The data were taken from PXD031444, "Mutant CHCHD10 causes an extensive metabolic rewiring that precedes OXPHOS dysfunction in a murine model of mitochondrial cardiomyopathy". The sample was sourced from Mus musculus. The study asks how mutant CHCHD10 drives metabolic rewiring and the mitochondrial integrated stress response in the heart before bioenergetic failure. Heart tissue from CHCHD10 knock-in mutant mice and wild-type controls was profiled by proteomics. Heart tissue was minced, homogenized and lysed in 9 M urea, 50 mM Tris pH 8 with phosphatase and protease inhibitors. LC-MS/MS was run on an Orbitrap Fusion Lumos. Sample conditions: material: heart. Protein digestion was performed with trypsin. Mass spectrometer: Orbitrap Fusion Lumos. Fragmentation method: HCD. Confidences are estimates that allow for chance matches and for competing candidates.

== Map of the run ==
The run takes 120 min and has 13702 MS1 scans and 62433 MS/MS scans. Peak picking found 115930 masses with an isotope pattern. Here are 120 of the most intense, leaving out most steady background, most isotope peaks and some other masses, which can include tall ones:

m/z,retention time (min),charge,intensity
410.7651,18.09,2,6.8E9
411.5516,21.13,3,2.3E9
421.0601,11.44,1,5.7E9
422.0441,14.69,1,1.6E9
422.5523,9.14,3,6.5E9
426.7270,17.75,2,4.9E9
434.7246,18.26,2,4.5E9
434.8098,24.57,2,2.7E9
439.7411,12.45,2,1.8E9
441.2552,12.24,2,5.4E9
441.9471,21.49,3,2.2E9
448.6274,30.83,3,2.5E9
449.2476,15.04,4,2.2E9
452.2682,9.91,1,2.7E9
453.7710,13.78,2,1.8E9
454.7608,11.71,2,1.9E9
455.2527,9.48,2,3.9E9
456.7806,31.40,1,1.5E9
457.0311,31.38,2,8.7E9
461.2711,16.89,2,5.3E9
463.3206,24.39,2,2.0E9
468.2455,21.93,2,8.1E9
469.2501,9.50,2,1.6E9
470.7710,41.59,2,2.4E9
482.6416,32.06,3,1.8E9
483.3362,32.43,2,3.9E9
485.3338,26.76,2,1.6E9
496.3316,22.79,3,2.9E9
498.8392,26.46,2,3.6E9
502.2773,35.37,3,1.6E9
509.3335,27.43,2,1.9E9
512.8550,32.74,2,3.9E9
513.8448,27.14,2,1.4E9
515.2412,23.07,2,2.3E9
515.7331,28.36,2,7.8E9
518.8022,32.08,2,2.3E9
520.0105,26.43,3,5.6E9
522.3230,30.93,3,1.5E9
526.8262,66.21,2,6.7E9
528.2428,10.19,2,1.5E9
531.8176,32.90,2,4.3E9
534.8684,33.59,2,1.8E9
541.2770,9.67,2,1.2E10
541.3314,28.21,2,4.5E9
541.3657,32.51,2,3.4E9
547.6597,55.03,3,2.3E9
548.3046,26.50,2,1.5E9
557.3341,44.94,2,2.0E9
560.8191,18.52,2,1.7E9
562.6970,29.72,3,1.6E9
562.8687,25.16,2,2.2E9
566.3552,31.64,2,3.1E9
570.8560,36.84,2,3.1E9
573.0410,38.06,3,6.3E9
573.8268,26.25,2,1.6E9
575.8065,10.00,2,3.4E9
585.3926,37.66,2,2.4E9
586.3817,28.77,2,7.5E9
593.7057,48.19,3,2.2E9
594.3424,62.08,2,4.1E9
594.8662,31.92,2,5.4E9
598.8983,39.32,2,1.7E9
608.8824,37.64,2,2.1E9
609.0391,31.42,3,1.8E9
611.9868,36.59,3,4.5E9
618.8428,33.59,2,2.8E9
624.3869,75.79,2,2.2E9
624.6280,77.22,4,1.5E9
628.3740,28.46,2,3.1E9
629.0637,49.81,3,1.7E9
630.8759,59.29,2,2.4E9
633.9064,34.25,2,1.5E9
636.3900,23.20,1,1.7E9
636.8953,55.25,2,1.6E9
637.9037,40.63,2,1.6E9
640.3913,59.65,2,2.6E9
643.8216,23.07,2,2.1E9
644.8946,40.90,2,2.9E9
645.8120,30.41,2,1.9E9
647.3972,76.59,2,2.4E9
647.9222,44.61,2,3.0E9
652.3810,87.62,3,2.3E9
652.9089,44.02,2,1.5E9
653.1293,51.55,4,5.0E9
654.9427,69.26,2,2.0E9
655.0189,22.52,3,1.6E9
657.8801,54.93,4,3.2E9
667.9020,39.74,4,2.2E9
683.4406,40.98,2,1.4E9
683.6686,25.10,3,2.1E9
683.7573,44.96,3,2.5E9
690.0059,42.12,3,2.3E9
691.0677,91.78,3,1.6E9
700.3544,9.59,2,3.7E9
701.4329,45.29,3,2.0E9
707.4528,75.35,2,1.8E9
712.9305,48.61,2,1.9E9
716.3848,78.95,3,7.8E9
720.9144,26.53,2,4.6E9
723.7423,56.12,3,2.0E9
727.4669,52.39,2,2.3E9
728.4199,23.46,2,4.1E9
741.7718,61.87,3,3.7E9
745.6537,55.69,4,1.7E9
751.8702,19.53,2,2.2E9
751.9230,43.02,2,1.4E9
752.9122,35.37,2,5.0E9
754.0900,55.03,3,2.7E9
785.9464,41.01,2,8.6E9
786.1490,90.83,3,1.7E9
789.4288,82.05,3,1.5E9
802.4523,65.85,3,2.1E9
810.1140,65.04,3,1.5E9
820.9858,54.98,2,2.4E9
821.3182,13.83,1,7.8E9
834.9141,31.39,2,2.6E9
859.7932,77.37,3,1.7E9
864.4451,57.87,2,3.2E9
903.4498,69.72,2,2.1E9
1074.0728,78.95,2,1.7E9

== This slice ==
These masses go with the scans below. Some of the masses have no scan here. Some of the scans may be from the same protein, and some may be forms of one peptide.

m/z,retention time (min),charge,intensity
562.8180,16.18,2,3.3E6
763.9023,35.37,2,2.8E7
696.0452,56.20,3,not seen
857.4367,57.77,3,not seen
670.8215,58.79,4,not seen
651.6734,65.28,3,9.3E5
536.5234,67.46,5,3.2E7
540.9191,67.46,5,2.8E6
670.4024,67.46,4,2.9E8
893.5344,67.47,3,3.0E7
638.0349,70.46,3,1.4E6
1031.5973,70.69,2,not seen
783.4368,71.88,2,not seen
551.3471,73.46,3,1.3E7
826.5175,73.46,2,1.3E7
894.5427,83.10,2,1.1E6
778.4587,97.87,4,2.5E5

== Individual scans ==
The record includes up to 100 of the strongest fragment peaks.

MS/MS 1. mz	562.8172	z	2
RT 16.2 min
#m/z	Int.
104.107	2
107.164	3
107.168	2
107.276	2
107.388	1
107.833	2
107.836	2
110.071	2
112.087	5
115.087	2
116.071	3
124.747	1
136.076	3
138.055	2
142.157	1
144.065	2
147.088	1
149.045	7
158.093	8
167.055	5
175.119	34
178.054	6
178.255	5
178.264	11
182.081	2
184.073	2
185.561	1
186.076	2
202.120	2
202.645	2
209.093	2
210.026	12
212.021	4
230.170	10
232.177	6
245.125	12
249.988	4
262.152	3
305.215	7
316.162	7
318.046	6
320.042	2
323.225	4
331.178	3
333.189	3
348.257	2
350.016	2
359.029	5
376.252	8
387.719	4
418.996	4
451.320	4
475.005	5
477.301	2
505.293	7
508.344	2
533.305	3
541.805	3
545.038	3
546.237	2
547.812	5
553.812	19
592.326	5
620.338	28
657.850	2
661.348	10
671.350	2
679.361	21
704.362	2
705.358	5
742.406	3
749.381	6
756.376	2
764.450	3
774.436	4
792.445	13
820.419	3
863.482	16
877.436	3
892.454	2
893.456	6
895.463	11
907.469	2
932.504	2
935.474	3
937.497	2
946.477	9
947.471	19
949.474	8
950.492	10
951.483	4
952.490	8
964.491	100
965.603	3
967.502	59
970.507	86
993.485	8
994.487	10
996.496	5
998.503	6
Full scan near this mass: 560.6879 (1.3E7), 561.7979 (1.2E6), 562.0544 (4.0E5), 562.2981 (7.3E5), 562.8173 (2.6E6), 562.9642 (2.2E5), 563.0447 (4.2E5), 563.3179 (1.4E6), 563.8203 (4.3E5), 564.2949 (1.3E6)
Proposed peptide: [TMTpro]-AESSLASR, 99%
From: Coiled-coil domain-containing protein 141 (Ccdc141, E9Q8Q6)
What each peak is: 112.087 -> imm R-NH3, 158.093 -> y1-NH3+, 175.119 -> y1+, 245.125 -> y2-NH3+, 262.152 -> y2+, 305.215 -> tag ion, 316.162 -> y3-NH3+, 333.189 -> y3+, 348.257 -> a1+, 376.252 -> b1+, 477.301 -> a2+, 505.293 -> b2+, 533.305 -> y5+, 553.812 -> p-H2O++, 592.326 -> b3+, 620.338 -> y6+, 661.348 -> b4-H2O+, 679.361 -> b4+, 749.381 -> y7+, 764.450 -> a5+, 774.436 -> b5-H2O+, 792.445 -> b5+, 863.482 -> b6+, 932.504 -> b7-H2O+

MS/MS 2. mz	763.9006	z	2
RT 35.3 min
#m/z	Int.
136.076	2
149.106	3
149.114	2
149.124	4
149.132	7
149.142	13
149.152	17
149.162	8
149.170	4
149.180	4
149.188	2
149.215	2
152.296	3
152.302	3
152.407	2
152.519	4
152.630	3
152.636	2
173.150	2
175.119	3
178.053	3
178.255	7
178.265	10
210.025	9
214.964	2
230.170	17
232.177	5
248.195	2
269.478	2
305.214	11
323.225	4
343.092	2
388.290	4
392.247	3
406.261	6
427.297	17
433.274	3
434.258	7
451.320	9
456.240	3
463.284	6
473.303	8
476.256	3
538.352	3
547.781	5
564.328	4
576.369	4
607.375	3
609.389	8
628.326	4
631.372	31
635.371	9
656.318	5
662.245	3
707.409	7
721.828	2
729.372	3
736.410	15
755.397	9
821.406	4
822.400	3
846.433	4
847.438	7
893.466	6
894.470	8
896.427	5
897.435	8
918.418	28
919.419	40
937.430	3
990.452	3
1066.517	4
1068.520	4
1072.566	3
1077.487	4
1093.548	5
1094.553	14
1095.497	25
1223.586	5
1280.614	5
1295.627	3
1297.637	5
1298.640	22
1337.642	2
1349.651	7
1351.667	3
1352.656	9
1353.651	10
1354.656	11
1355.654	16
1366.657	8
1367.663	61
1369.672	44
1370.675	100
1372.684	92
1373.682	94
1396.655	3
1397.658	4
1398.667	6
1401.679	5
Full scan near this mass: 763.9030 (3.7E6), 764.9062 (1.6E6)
Proposed peptide: not identified

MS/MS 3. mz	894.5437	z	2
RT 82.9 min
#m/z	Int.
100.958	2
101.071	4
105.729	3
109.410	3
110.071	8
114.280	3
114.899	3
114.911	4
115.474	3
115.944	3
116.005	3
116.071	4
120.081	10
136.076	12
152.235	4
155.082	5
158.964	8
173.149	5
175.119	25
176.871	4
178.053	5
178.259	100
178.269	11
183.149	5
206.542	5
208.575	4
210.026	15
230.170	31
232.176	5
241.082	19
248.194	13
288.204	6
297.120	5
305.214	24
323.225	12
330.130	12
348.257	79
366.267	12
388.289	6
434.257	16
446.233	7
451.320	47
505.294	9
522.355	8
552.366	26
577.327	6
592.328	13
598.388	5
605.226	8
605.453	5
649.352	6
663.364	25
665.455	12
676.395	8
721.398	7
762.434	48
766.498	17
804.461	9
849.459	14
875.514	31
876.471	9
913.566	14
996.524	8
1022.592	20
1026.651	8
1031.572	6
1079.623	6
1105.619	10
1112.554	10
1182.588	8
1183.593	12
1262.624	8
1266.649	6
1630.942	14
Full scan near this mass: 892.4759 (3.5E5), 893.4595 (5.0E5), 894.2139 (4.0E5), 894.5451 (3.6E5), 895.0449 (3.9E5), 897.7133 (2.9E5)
Proposed peptide: [TMTpro]-EASAVLFTITK[TMTpro], 99%
From: Ribosomal protein S6 kinase alpha-3 (Rps6ka3, P18654)
What each peak is: 120.081 -> imm F, 305.214 -> tag ion, 434.257 -> b1+, 451.320 -> y1+, 505.294 -> b2+, 552.366 -> y2+, 592.328 -> b3+, 663.364 -> b4+, 665.455 -> y3+, 762.434 -> b5+, 766.498 -> y4+, 875.514 -> b6+, 913.566 -> y5+, 1022.592 -> b7+, 1026.651 -> y6+, 1105.619 -> b8-H2O+

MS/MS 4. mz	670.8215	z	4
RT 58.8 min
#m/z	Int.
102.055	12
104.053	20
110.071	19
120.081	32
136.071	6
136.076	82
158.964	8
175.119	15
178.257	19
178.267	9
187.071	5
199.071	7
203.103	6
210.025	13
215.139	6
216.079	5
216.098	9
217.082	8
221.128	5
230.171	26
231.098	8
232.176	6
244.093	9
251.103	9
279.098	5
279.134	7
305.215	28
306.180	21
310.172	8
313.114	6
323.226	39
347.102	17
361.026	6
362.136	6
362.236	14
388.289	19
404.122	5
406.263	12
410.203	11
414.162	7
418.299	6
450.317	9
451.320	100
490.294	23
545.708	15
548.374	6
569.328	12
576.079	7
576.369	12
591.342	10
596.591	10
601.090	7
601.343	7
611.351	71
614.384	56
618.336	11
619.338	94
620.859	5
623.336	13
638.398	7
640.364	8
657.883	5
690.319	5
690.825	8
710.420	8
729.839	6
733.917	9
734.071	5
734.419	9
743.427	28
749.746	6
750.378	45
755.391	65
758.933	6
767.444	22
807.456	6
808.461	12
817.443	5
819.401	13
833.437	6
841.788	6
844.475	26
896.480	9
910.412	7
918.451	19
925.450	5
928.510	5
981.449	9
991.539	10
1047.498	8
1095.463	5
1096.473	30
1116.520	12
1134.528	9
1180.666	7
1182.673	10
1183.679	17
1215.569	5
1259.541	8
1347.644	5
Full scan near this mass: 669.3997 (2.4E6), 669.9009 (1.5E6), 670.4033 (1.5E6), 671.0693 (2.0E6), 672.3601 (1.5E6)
Proposed peptide: [TMTpro]-TYADYESVNEC[Carbamidomethyl]M[Oxidation]EGVC[Carbamidomethyl]K[TMTpro] isolated at M+1, 90%
From: Enhancer of rudimentary homolog (Erh, P84089)
What each peak is: 102.055 -> imm E, 104.053 -> imm M, 136.076 -> imm Y, 305.215 -> tag ion, 306.180 -> y2++, 404.122 -> internal NEC[Carbamidomethyl], 406.263 -> b1+, 451.320 -> y1+, 569.328 -> b2+, 611.351 -> y2+, 640.364 -> b3+, 710.420 -> y3+, 755.391 -> b4+, 767.444 -> y4+, 896.480 -> y5+, 918.451 -> b5+, 1047.498 -> b6+, 1116.520 -> b7-H2O+, 1134.528 -> b7+, 1347.644 -> b9+

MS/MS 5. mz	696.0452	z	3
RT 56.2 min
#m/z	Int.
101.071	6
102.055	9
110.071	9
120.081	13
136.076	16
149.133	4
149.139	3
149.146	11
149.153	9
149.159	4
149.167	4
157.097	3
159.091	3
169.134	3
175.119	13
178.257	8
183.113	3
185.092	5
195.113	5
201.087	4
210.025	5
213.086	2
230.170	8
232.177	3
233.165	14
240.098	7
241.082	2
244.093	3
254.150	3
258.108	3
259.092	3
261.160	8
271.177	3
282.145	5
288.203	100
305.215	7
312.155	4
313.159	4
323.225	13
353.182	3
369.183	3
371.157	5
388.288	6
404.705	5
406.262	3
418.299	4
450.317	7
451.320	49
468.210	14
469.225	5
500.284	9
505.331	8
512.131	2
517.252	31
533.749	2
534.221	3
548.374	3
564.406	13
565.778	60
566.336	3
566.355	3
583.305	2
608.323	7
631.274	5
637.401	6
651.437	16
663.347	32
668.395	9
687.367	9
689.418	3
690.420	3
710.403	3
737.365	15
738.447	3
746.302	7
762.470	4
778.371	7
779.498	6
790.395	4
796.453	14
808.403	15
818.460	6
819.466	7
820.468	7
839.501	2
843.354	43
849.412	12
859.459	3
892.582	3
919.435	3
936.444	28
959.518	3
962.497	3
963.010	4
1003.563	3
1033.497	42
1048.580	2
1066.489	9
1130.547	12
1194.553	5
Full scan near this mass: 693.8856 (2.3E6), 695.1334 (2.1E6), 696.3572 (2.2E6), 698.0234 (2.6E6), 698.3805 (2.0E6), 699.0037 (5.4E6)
Proposed peptide: [TMTpro]-SSEEAEEQLQSLK[TMTpro], 99%
From: Coiled-coil domain-containing protein 141 (Ccdc141, E9Q8Q6)
What each peak is: 101.071 -> imm Q, 102.055 -> imm E, 305.215 -> tag ion, 451.320 -> y1+, 564.406 -> y2+, 566.336 -> y7-H2O++, 608.323 -> b3+, 651.437 -> y3+, 737.365 -> b4+, 762.470 -> y4-NH3+, 779.498 -> y4+, 790.395 -> b5-H2O+, 808.403 -> b5+, 892.582 -> y5+, 919.435 -> b6-H2O+, 1066.489 -> b7+, 1194.553 -> b8+

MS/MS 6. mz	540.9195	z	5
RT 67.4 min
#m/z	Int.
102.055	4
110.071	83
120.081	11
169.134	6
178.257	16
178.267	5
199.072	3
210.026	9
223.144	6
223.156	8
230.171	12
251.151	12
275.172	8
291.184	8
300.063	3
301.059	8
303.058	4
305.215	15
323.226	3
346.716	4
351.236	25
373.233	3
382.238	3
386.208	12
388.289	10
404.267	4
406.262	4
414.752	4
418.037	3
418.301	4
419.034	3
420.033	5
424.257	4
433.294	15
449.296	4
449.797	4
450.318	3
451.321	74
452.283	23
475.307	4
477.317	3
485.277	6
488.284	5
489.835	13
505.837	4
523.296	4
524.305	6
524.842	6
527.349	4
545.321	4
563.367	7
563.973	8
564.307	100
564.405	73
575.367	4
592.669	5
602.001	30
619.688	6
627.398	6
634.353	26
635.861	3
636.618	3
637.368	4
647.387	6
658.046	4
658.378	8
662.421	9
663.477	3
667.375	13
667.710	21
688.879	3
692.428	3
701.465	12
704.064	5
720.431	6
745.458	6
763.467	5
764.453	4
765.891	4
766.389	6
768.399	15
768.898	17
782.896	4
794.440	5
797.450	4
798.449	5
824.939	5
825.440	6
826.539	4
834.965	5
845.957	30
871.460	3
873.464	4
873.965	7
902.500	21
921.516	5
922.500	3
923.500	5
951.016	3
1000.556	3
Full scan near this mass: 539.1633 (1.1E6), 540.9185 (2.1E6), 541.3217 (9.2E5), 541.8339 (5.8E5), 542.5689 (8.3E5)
Proposed peptide: [TMTpro]-QK[TMTpro]LFQADNDLPVHLK[TMTpro] with a sodium ion in place of a proton (+21.982 Da) (unlocalised), 90%
From: Cytochrome c oxidase subunit 7A1, mitochondrial (Cox7a1, P56392)
What each peak is: 110.071 -> imm H, 120.081 -> imm F, 305.215 -> tag ion, 351.236 -> y3++, 433.294 -> b2++, 449.296 -> y5++, 449.797 -> y5++ iso1, 451.321 -> y1+, 489.835 -> b3++, 505.837 -> y6++, 563.367 -> b4++, 564.405 -> y2+, 627.398 -> b5++, 688.879 -> y9++, 701.465 -> y3+, 720.431 -> b7++, 845.957 -> b9++, 902.500 -> b10++, 951.016 -> b11++, 1000.556 -> b12++

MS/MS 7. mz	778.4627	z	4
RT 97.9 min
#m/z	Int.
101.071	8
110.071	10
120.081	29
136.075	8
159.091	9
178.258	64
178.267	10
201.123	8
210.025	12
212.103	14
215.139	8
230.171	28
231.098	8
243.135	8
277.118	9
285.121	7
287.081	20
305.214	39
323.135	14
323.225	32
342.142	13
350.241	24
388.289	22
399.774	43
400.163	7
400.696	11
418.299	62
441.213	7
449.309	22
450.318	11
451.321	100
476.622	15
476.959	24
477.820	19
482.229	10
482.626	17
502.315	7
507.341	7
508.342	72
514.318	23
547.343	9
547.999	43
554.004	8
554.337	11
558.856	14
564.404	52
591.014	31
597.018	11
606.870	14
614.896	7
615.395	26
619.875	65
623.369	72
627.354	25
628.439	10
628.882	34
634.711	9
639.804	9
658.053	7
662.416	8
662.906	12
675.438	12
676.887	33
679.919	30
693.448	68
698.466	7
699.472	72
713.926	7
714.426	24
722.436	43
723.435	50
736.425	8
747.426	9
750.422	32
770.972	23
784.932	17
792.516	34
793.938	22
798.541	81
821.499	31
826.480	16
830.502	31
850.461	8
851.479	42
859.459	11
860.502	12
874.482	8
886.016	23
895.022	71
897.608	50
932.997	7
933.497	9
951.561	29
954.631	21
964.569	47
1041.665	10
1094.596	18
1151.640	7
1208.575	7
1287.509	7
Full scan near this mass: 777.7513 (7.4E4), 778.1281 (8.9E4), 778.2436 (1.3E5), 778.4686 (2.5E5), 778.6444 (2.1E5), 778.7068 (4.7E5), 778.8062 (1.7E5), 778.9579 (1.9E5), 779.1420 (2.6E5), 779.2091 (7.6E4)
Proposed peptide: [TMTpro]-HK[TMTpro]EILESITELC[Carbamidomethyl]GSLVELK[TMTpro], 90%
From: Coiled-coil domain-containing protein 141 (Ccdc141, E9Q8Q6)
What each peak is: 110.071 -> imm H, 305.214 -> tag ion, 451.321 -> y1+, 482.626 -> b7+++, 502.315 -> b3++, 554.004 -> b9+++, 554.337 -> b9+++ iso1, 558.856 -> b4++, 564.404 -> y2+, 597.018 -> b10+++, 615.395 -> b5++, 634.711 -> b11+++, 675.438 -> y3-H2O+, 679.919 -> b6++, 693.448 -> y3+, 714.426 -> b7-H2O++, 723.435 -> b7++, 770.972 -> b8-H2O++, 792.516 -> y4+, 821.499 -> b9-H2O++, 830.502 -> b9++, 886.016 -> b10-H2O++, 895.022 -> b10++, 932.997 -> y14-NH3++, 933.497 -> y14-NH3++ iso1, 951.561 -> b11++, 1094.596 -> b14-H2O++, 1151.640 -> b15-NH3++

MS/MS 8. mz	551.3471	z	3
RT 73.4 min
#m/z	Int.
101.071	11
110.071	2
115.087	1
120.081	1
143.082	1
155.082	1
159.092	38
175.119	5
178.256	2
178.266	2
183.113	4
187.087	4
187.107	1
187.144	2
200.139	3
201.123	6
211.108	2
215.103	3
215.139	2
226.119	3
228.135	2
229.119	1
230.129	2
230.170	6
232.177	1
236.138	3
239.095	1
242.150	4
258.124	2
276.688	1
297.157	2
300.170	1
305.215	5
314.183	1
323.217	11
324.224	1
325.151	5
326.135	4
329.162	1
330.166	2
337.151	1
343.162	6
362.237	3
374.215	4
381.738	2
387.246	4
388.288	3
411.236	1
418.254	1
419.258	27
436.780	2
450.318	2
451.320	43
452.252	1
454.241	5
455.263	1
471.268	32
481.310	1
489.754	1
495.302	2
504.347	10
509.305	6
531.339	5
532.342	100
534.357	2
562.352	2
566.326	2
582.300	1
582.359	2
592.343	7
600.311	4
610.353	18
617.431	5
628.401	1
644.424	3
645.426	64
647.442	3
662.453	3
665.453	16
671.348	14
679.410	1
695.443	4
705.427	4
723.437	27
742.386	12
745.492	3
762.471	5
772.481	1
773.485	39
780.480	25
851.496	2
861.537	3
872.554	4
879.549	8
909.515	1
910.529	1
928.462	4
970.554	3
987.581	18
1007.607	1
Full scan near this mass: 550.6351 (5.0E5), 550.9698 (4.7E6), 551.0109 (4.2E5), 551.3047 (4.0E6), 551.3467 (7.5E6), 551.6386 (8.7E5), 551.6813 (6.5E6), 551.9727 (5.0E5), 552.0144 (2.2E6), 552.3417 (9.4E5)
Proposed peptide: [TMTpro]-NLLQVDLTK[TMTpro], 99%
From: cAMP-dependent protein kinase catalytic subunit alpha (Prkaca, P05132) (or a close relative)
What each peak is: 101.071 -> imm Q, 187.107 -> internal VD-CO, 187.144 -> internal LT-CO, 200.139 -> internal QV-CO, 201.123 -> internal DL-CO, 215.103 -> internal VD, 215.139 -> internal LT, 228.135 -> internal QV, 229.119 -> internal DL, 242.150 -> internal LQ, 276.688 -> y2++, 305.215 -> tag ion, 324.224 -> y3-H2O++, 330.166 -> internal DLT, 343.162 -> internal QVD, 381.738 -> y4-H2O++, 419.258 -> b1+, 451.320 -> y1+, 495.302 -> y6-H2O++, 504.347 -> a2+, 532.342 -> b2+, 534.357 -> y2-H2O+, 617.431 -> a3+, 628.401 -> b3-NH3+, 645.426 -> b3+, 647.442 -> y3-H2O+, 665.453 -> y3+, 745.492 -> a4+, 762.471 -> y4-H2O+, 773.485 -> b4+, 780.480 -> y4+, 861.537 -> y5-H2O+, 872.554 -> b5+, 879.549 -> y5+, 970.554 -> b6-NH3+, 987.581 -> b6+, 1007.607 -> y6+
Likely interfering peptide: [TMTpro]-GFTLWAAEPGAAR/3 at m/z 550.97, with 175.119 -> y1+, 374.215 -> y4+, 471.268 -> y5+, 509.305 -> b2+, 600.311 -> y6+, 610.353 -> b3+, 671.348 -> y7+, 723.437 -> b4+, 742.386 -> y8+, 909.515 -> b5+, 928.462 -> y9+

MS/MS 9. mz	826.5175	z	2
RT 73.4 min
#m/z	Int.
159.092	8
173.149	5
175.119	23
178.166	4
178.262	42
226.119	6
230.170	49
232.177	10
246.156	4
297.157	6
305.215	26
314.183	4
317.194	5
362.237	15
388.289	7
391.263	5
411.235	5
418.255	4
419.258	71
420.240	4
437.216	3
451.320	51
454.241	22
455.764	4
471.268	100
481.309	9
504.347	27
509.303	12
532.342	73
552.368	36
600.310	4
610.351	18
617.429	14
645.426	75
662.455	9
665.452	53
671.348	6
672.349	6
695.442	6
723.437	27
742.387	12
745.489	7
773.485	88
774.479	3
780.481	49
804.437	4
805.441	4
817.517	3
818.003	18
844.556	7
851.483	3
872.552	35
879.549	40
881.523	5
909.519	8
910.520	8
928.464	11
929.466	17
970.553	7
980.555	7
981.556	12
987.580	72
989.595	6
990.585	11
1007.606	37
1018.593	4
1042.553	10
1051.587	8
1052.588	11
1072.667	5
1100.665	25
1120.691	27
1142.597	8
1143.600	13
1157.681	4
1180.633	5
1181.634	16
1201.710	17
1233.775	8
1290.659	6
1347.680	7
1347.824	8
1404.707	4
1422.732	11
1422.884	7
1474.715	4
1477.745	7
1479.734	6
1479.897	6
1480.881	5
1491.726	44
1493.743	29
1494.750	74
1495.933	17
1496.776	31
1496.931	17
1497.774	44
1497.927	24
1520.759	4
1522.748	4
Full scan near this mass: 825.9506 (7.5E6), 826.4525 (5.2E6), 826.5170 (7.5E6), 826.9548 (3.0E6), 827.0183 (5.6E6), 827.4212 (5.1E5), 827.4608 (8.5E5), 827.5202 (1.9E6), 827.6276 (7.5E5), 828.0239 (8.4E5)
Same neutral mass as scan 8, in a different charge state and at about the same time. Shared peaks include scan 8's b4+, b5+, b6+, y1+, y3+, y4+, y5+ and y6+.
Proposed peptide: [TMTpro]-NLLQVDLTK[TMTpro], 99%
From: cAMP-dependent protein kinase catalytic subunit alpha (Prkaca, P05132) (or a close relative)
What each peak is: 305.215 -> tag ion, 391.263 -> a1+, 419.258 -> b1+, 451.320 -> y1+, 504.347 -> a2+, 532.342 -> b2+, 552.368 -> y2+, 617.429 -> a3+, 645.426 -> b3+, 665.452 -> y3+, 745.489 -> a4+, 773.485 -> b4+, 780.481 -> y4+, 817.517 -> p-H2O++, 818.003 -> p-NH3++, 844.556 -> a5+, 872.552 -> b5+, 879.549 -> y5+, 970.553 -> b6-NH3+, 987.580 -> b6+, 989.595 -> y6-H2O+, 990.585 -> y6-NH3+, 1007.606 -> y6+, 1072.667 -> a7+, 1100.665 -> b7+, 1120.691 -> y7+, 1201.710 -> b8+, 1233.775 -> y8+
Likely interfering peptide: [TMTpro]-GFTLWAAEPGAAR/2 at m/z 825.95, with 175.119 -> y1+, 246.156 -> y2+, 317.194 -> y3+, 471.268 -> y5+, 509.303 -> b2+, 600.310 -> y6+, 610.351 -> b3+, 671.348 -> y7+, 723.437 -> b4+, 742.387 -> y8+, 909.519 -> b5+, 928.464 -> y9+, 980.555 -> b6+, 1051.587 -> b7+, 1142.597 -> y11+, 1180.633 -> b8+

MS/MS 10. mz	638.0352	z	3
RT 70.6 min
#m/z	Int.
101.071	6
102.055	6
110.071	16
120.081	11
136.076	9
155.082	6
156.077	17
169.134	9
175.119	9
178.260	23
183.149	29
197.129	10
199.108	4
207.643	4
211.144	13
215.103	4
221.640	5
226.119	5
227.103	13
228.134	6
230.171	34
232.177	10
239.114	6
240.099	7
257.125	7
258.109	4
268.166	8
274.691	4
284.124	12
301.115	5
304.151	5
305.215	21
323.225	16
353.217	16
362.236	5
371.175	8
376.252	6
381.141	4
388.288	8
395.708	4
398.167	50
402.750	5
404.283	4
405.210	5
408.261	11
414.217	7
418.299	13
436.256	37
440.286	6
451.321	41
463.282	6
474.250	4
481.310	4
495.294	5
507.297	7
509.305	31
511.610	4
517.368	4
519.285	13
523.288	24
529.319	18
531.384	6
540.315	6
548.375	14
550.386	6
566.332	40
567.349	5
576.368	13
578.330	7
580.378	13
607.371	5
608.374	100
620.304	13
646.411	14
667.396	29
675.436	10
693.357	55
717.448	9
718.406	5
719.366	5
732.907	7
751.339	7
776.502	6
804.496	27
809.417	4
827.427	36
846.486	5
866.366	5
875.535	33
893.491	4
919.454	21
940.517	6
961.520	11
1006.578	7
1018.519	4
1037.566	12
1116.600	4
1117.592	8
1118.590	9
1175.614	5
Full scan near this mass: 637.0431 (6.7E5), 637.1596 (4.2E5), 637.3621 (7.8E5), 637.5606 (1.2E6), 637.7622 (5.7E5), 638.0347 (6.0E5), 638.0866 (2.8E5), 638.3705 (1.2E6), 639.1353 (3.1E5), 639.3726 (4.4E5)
Proposed peptide: [TMTpro]-GFVPVAPIC[Carbamidomethyl]TDK[TMTpro], 99%
From: Putative protein-lysine deacylase ABHD14B (Abhd14b, Q8VCR7)
What each peak is: 120.081 -> imm F, 268.166 -> internal PVA, 305.215 -> tag ion, 362.236 -> b1+, 371.175 -> internal PIC[Carbamidomethyl], 405.210 -> y4-H2O++, 414.217 -> y4++, 451.321 -> y1+, 481.310 -> a2+, 509.305 -> b2+, 519.285 -> y6++, 580.378 -> a3+, 608.374 -> b3+, 667.396 -> y3+, 776.502 -> a5+, 804.496 -> b5+, 809.417 -> y4-H2O+, 827.427 -> y4+, 875.535 -> b6+, 940.517 -> y5+, 1037.566 -> y6+

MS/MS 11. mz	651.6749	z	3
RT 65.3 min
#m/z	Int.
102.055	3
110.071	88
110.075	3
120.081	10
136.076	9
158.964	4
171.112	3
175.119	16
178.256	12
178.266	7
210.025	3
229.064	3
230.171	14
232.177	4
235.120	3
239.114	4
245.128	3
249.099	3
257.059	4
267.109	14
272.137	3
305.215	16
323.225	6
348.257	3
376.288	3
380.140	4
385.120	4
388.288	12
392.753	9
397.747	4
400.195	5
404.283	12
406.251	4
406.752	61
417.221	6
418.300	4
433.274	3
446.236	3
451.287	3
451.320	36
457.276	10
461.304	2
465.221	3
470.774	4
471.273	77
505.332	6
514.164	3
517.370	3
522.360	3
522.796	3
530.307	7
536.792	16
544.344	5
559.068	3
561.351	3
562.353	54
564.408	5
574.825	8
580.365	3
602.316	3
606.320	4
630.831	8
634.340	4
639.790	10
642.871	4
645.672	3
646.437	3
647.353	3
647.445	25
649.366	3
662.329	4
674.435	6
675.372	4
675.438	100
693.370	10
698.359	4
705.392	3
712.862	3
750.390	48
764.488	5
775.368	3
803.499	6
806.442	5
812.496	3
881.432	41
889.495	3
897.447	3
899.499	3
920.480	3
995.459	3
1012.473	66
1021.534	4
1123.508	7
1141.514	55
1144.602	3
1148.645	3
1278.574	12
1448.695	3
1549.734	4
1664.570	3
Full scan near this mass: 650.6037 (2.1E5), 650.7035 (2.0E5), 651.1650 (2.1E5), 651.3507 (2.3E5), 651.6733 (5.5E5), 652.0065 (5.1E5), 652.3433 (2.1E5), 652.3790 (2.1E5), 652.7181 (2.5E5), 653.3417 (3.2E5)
Proposed peptide: [TMTpro]-VTGIHEMMGYIQNR, 99%
From: Coiled-coil domain-containing protein 141 (Ccdc141, E9Q8Q6)
What each peak is: 102.055 -> imm E, 110.071 -> imm H, 136.076 -> imm Y, 171.112 -> internal GI, 175.119 -> y1+, 239.114 -> internal HE-CO, 249.099 -> internal HE-H2O, 267.109 -> internal HE, 272.137 -> y2-NH3+, 305.215 -> tag ion, 376.288 -> a1+, 397.747 -> b5-H2O++, 400.195 -> y3-NH3+, 404.283 -> b1+, 406.752 -> b5++, 417.221 -> y3+, 465.221 -> internal MGYI, 471.273 -> b6++, 505.332 -> b2+, 530.307 -> y4+, 536.792 -> b7++, 544.344 -> b3-H2O+, 562.353 -> b3+, 602.316 -> b8++, 630.831 -> b9++, 639.790 -> y10++, 645.672 -> p-H2O+++, 647.445 -> a4+, 675.438 -> b4+, 693.370 -> y5+, 750.390 -> y6+, 775.368 -> y13++, 812.496 -> b5+, 881.432 -> y7+, 1012.473 -> y8+, 1123.508 -> y9-H2O+, 1141.514 -> y9+, 1278.574 -> y10+, 1549.734 -> y13+

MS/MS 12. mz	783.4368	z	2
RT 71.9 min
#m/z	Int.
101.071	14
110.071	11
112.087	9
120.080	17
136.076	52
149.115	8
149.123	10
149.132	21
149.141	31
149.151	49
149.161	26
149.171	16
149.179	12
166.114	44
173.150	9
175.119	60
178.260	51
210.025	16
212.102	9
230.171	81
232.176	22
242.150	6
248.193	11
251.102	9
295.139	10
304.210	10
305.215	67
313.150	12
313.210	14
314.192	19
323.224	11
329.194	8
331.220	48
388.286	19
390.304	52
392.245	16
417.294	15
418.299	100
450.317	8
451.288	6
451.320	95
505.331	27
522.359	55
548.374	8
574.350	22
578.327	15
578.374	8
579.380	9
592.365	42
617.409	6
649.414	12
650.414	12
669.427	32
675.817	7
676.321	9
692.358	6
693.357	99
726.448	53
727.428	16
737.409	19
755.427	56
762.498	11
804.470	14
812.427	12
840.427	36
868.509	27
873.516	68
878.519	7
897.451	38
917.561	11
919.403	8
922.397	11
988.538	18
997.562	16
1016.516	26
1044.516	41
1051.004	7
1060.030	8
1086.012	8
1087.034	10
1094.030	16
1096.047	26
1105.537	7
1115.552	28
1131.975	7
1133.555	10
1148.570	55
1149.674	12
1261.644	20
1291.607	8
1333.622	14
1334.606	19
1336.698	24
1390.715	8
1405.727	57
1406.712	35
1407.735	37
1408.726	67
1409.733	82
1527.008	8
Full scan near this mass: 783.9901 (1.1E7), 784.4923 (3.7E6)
Proposed peptide: [TMTpro]-IC[Carbamidomethyl]DFGFAK[TMTpro], 98%
From: Ribosomal protein S6 kinase alpha-3 (Rps6ka3, P18654) (or a close relative)
What each peak is: 120.080 -> imm F, 305.215 -> tag ion, 390.304 -> a1+, 418.299 -> b1+, 451.320 -> y1+, 505.331 -> y2-NH3+, 522.359 -> y2+, 578.327 -> b2+, 669.427 -> y3+, 693.357 -> b3+, 726.448 -> y4+, 812.427 -> a4+, 840.427 -> b4+, 873.516 -> y5+, 897.451 -> b5+, 988.538 -> y6+, 1016.516 -> a6+, 1044.516 -> b6+, 1115.552 -> b7+, 1148.570 -> y7+

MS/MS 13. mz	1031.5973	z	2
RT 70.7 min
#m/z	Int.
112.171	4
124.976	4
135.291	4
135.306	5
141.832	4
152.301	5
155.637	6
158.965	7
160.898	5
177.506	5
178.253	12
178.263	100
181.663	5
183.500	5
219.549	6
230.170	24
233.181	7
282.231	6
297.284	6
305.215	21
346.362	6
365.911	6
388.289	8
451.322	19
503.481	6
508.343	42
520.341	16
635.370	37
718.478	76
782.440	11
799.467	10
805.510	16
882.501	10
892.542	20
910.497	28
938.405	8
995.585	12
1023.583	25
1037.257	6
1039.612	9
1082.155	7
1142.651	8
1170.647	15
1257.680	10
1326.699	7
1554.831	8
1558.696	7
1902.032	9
Proposed peptide: no confident match

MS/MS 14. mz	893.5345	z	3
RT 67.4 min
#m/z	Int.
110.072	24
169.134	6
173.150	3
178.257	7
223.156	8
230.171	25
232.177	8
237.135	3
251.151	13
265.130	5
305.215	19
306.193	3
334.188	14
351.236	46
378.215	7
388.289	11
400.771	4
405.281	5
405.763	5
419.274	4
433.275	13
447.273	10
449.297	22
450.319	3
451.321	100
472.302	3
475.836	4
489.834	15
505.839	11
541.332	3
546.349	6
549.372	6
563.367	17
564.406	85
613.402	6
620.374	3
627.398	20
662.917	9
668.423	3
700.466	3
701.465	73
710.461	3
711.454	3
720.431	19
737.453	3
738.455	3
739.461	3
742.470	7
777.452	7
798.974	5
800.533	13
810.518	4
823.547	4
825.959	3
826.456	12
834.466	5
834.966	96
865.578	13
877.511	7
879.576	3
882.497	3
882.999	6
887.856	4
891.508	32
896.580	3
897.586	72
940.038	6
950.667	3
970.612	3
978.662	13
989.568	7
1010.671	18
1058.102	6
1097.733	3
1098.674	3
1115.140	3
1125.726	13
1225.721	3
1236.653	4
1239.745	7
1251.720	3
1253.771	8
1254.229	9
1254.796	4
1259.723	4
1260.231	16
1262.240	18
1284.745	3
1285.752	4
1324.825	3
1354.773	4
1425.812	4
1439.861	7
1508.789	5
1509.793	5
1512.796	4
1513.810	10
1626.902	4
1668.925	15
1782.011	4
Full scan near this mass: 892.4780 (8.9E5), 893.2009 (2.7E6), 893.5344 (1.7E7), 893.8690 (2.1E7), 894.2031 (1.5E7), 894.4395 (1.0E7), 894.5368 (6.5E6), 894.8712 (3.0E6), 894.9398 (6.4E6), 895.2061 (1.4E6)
Relative to scan 6, the neutral mass is about 21.98 Da lighter. The peaks in common include that scan's b5++, b7++, y1+, y2+, y3+, y3++, y5++ and y6++. Moved by the same mass, divided by the ion's charge: that scan's b9++ to 834.966, b10++ to 891.508, b11++ to 940.038, b12++ to 989.568.
Proposed peptide: [TMTpro]-QK[TMTpro]LFQADNDLPVHLK[TMTpro], 99%
From: Cytochrome c oxidase subunit 7A1, mitochondrial (Cox7a1, P56392)
What each peak is: 110.072 -> imm H, 223.156 -> internal HL-CO, 237.135 -> internal VH, 251.151 -> internal HL, 305.215 -> tag ion, 334.188 -> internal PVH, 351.236 -> y3++, 400.771 -> y4++, 405.281 -> a1+, 433.275 -> b1+, 447.273 -> internal LPVH, 449.297 -> y5++, 451.321 -> y1+, 489.834 -> b3++, 505.839 -> y6++, 563.367 -> b4++, 564.406 -> y2+, 620.374 -> y8++, 627.398 -> b5++, 662.917 -> b6++, 701.465 -> y3+, 720.431 -> b7++, 777.452 -> b8++, 800.533 -> y4+, 825.959 -> b9-H2O++, 826.456 -> b9-NH3++, 834.966 -> b9++, 865.578 -> b2+, 882.497 -> b10-H2O++, 882.999 -> b10-NH3++, 887.856 -> p-NH3+++, 891.508 -> b10++, 897.586 -> y5+, 940.038 -> b11++, 950.667 -> a3+, 978.662 -> b3+, 989.568 -> b12++, 1010.671 -> y6+, 1058.102 -> b13++, 1097.733 -> a4+, 1125.726 -> b4+, 1239.745 -> y8+, 1324.825 -> b6+, 1354.773 -> y9+, 1425.812 -> y10+, 1439.861 -> b7+, 1668.925 -> b9+, 1782.011 -> b10+

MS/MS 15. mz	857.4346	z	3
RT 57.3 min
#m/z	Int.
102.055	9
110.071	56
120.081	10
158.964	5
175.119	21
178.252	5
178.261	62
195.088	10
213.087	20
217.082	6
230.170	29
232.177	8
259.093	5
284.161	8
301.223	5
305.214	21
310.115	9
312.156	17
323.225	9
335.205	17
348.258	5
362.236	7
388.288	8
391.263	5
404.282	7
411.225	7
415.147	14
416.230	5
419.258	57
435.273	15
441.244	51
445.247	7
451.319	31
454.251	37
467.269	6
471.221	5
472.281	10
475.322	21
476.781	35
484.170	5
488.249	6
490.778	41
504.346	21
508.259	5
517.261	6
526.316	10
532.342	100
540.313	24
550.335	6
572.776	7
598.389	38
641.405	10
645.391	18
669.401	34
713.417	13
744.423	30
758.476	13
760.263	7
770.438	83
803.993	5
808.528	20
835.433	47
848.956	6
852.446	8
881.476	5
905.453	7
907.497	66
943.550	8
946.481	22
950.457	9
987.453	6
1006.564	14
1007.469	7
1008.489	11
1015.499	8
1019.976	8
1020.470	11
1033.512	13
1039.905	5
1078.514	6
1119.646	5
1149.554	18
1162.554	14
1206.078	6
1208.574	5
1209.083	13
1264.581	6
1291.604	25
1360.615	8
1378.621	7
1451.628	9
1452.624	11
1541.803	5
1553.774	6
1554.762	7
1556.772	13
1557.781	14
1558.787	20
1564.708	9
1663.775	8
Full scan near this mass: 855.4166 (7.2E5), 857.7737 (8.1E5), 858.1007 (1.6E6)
Proposed peptide: [TMTpro]-NLPDSDSEEC[Carbamidomethyl]LVHGDFK[TMTpro], 90%
From: Acyl-CoA dehydrogenase family member 11 (Acad11, Q80XL6)
What each peak is: 102.055 -> imm E, 110.071 -> imm H, 120.081 -> imm F, 195.088 -> internal HG, 213.087 -> internal PD, 217.082 -> internal SE, 259.093 -> internal EE, 305.214 -> tag ion, 310.115 -> internal HGD, 391.263 -> a1+, 415.147 -> internal PDSD, 419.258 -> b1+, 445.247 -> y5-H2O++, 451.319 -> y1+, 454.251 -> y5++, 504.346 -> a2+, 532.342 -> b2+, 598.389 -> y2+, 713.417 -> y3+, 744.423 -> b4+, 770.438 -> y4+, 907.497 -> y5+, 946.481 -> b6+, 1006.564 -> y6+, 1015.499 -> b7-H2O+, 1019.976 -> y15++, 1020.470 -> y15++ iso1, 1033.512 -> b7+, 1119.646 -> y7+, 1162.554 -> b8+, 1291.604 -> b9+, 1451.628 -> b10+, 1452.624 -> b10+ iso1, 1564.708 -> b11+, 1663.775 -> b12+

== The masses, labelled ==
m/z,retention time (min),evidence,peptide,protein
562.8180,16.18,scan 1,[TMTpro]-AESSLASR,Ccdc141
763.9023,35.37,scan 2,unknown,-
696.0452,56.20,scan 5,[TMTpro]-SSEEAEEQLQSLK[TMTpro],Ccdc141
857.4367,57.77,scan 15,[TMTpro]-NLPDSDSEEC[Carbamidomethyl]LVHGDFK[TMTpro],Acad11
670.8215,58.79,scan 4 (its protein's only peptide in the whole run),[TMTpro]-TYADYESVNEC[Carbamidomethyl]M[Oxidation]EGVC[Carbamidomethyl]K[TMTpro] isolated at M+1,Erh (rests on one peptide)
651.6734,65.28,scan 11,[TMTpro]-VTGIHEMMGYIQNR,Ccdc141
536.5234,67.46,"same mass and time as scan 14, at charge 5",[TMTpro]-QK[TMTpro]LFQADNDLPVHLK[TMTpro],Cox7a1
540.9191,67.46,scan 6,[TMTpro]-QK[TMTpro]LFQADNDLPVHLK[TMTpro] + a sodium ion in place of a proton (+21.982 Da) (site open),Cox7a1
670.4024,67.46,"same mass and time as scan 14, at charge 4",[TMTpro]-QK[TMTpro]LFQADNDLPVHLK[TMTpro],Cox7a1
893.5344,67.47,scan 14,[TMTpro]-QK[TMTpro]LFQADNDLPVHLK[TMTpro],Cox7a1
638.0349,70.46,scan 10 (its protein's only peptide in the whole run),[TMTpro]-GFVPVAPIC[Carbamidomethyl]TDK[TMTpro],Abhd14b (rests on one peptide)
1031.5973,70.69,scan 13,unknown,-
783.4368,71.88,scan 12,[TMTpro]-IC[Carbamidomethyl]DFGFAK[TMTpro],Rps6ka3 (or a close relative)
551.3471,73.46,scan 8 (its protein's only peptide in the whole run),[TMTpro]-NLLQVDLTK[TMTpro],Prkaca (or a close relative) (rests on one peptide)
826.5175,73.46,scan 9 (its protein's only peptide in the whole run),[TMTpro]-NLLQVDLTK[TMTpro],Prkaca (or a close relative) (rests on one peptide)
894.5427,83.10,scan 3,[TMTpro]-EASAVLFTITK[TMTpro],Rps6ka3
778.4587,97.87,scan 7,[TMTpro]-HK[TMTpro]EILESITELC[Carbamidomethyl]GSLVELK[TMTpro],Ccdc141

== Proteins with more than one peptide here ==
- Scans 1, 5, 7 and 11: 4 peptides of Coiled-coil domain-containing protein 141 (Ccdc141, E9Q8Q6). These scans cover residues 425-438, 570-582, 1097-1115 and 1298-1305 of its 1531 residues.
- Scans 3 and 12: 2 peptides of Ribosomal protein S6 kinase alpha-3 (Rps6ka3, P18654). These scans cover residues 515-525 and 559-566 of its 740 residues. 1 of the peptides could also come from a close relative.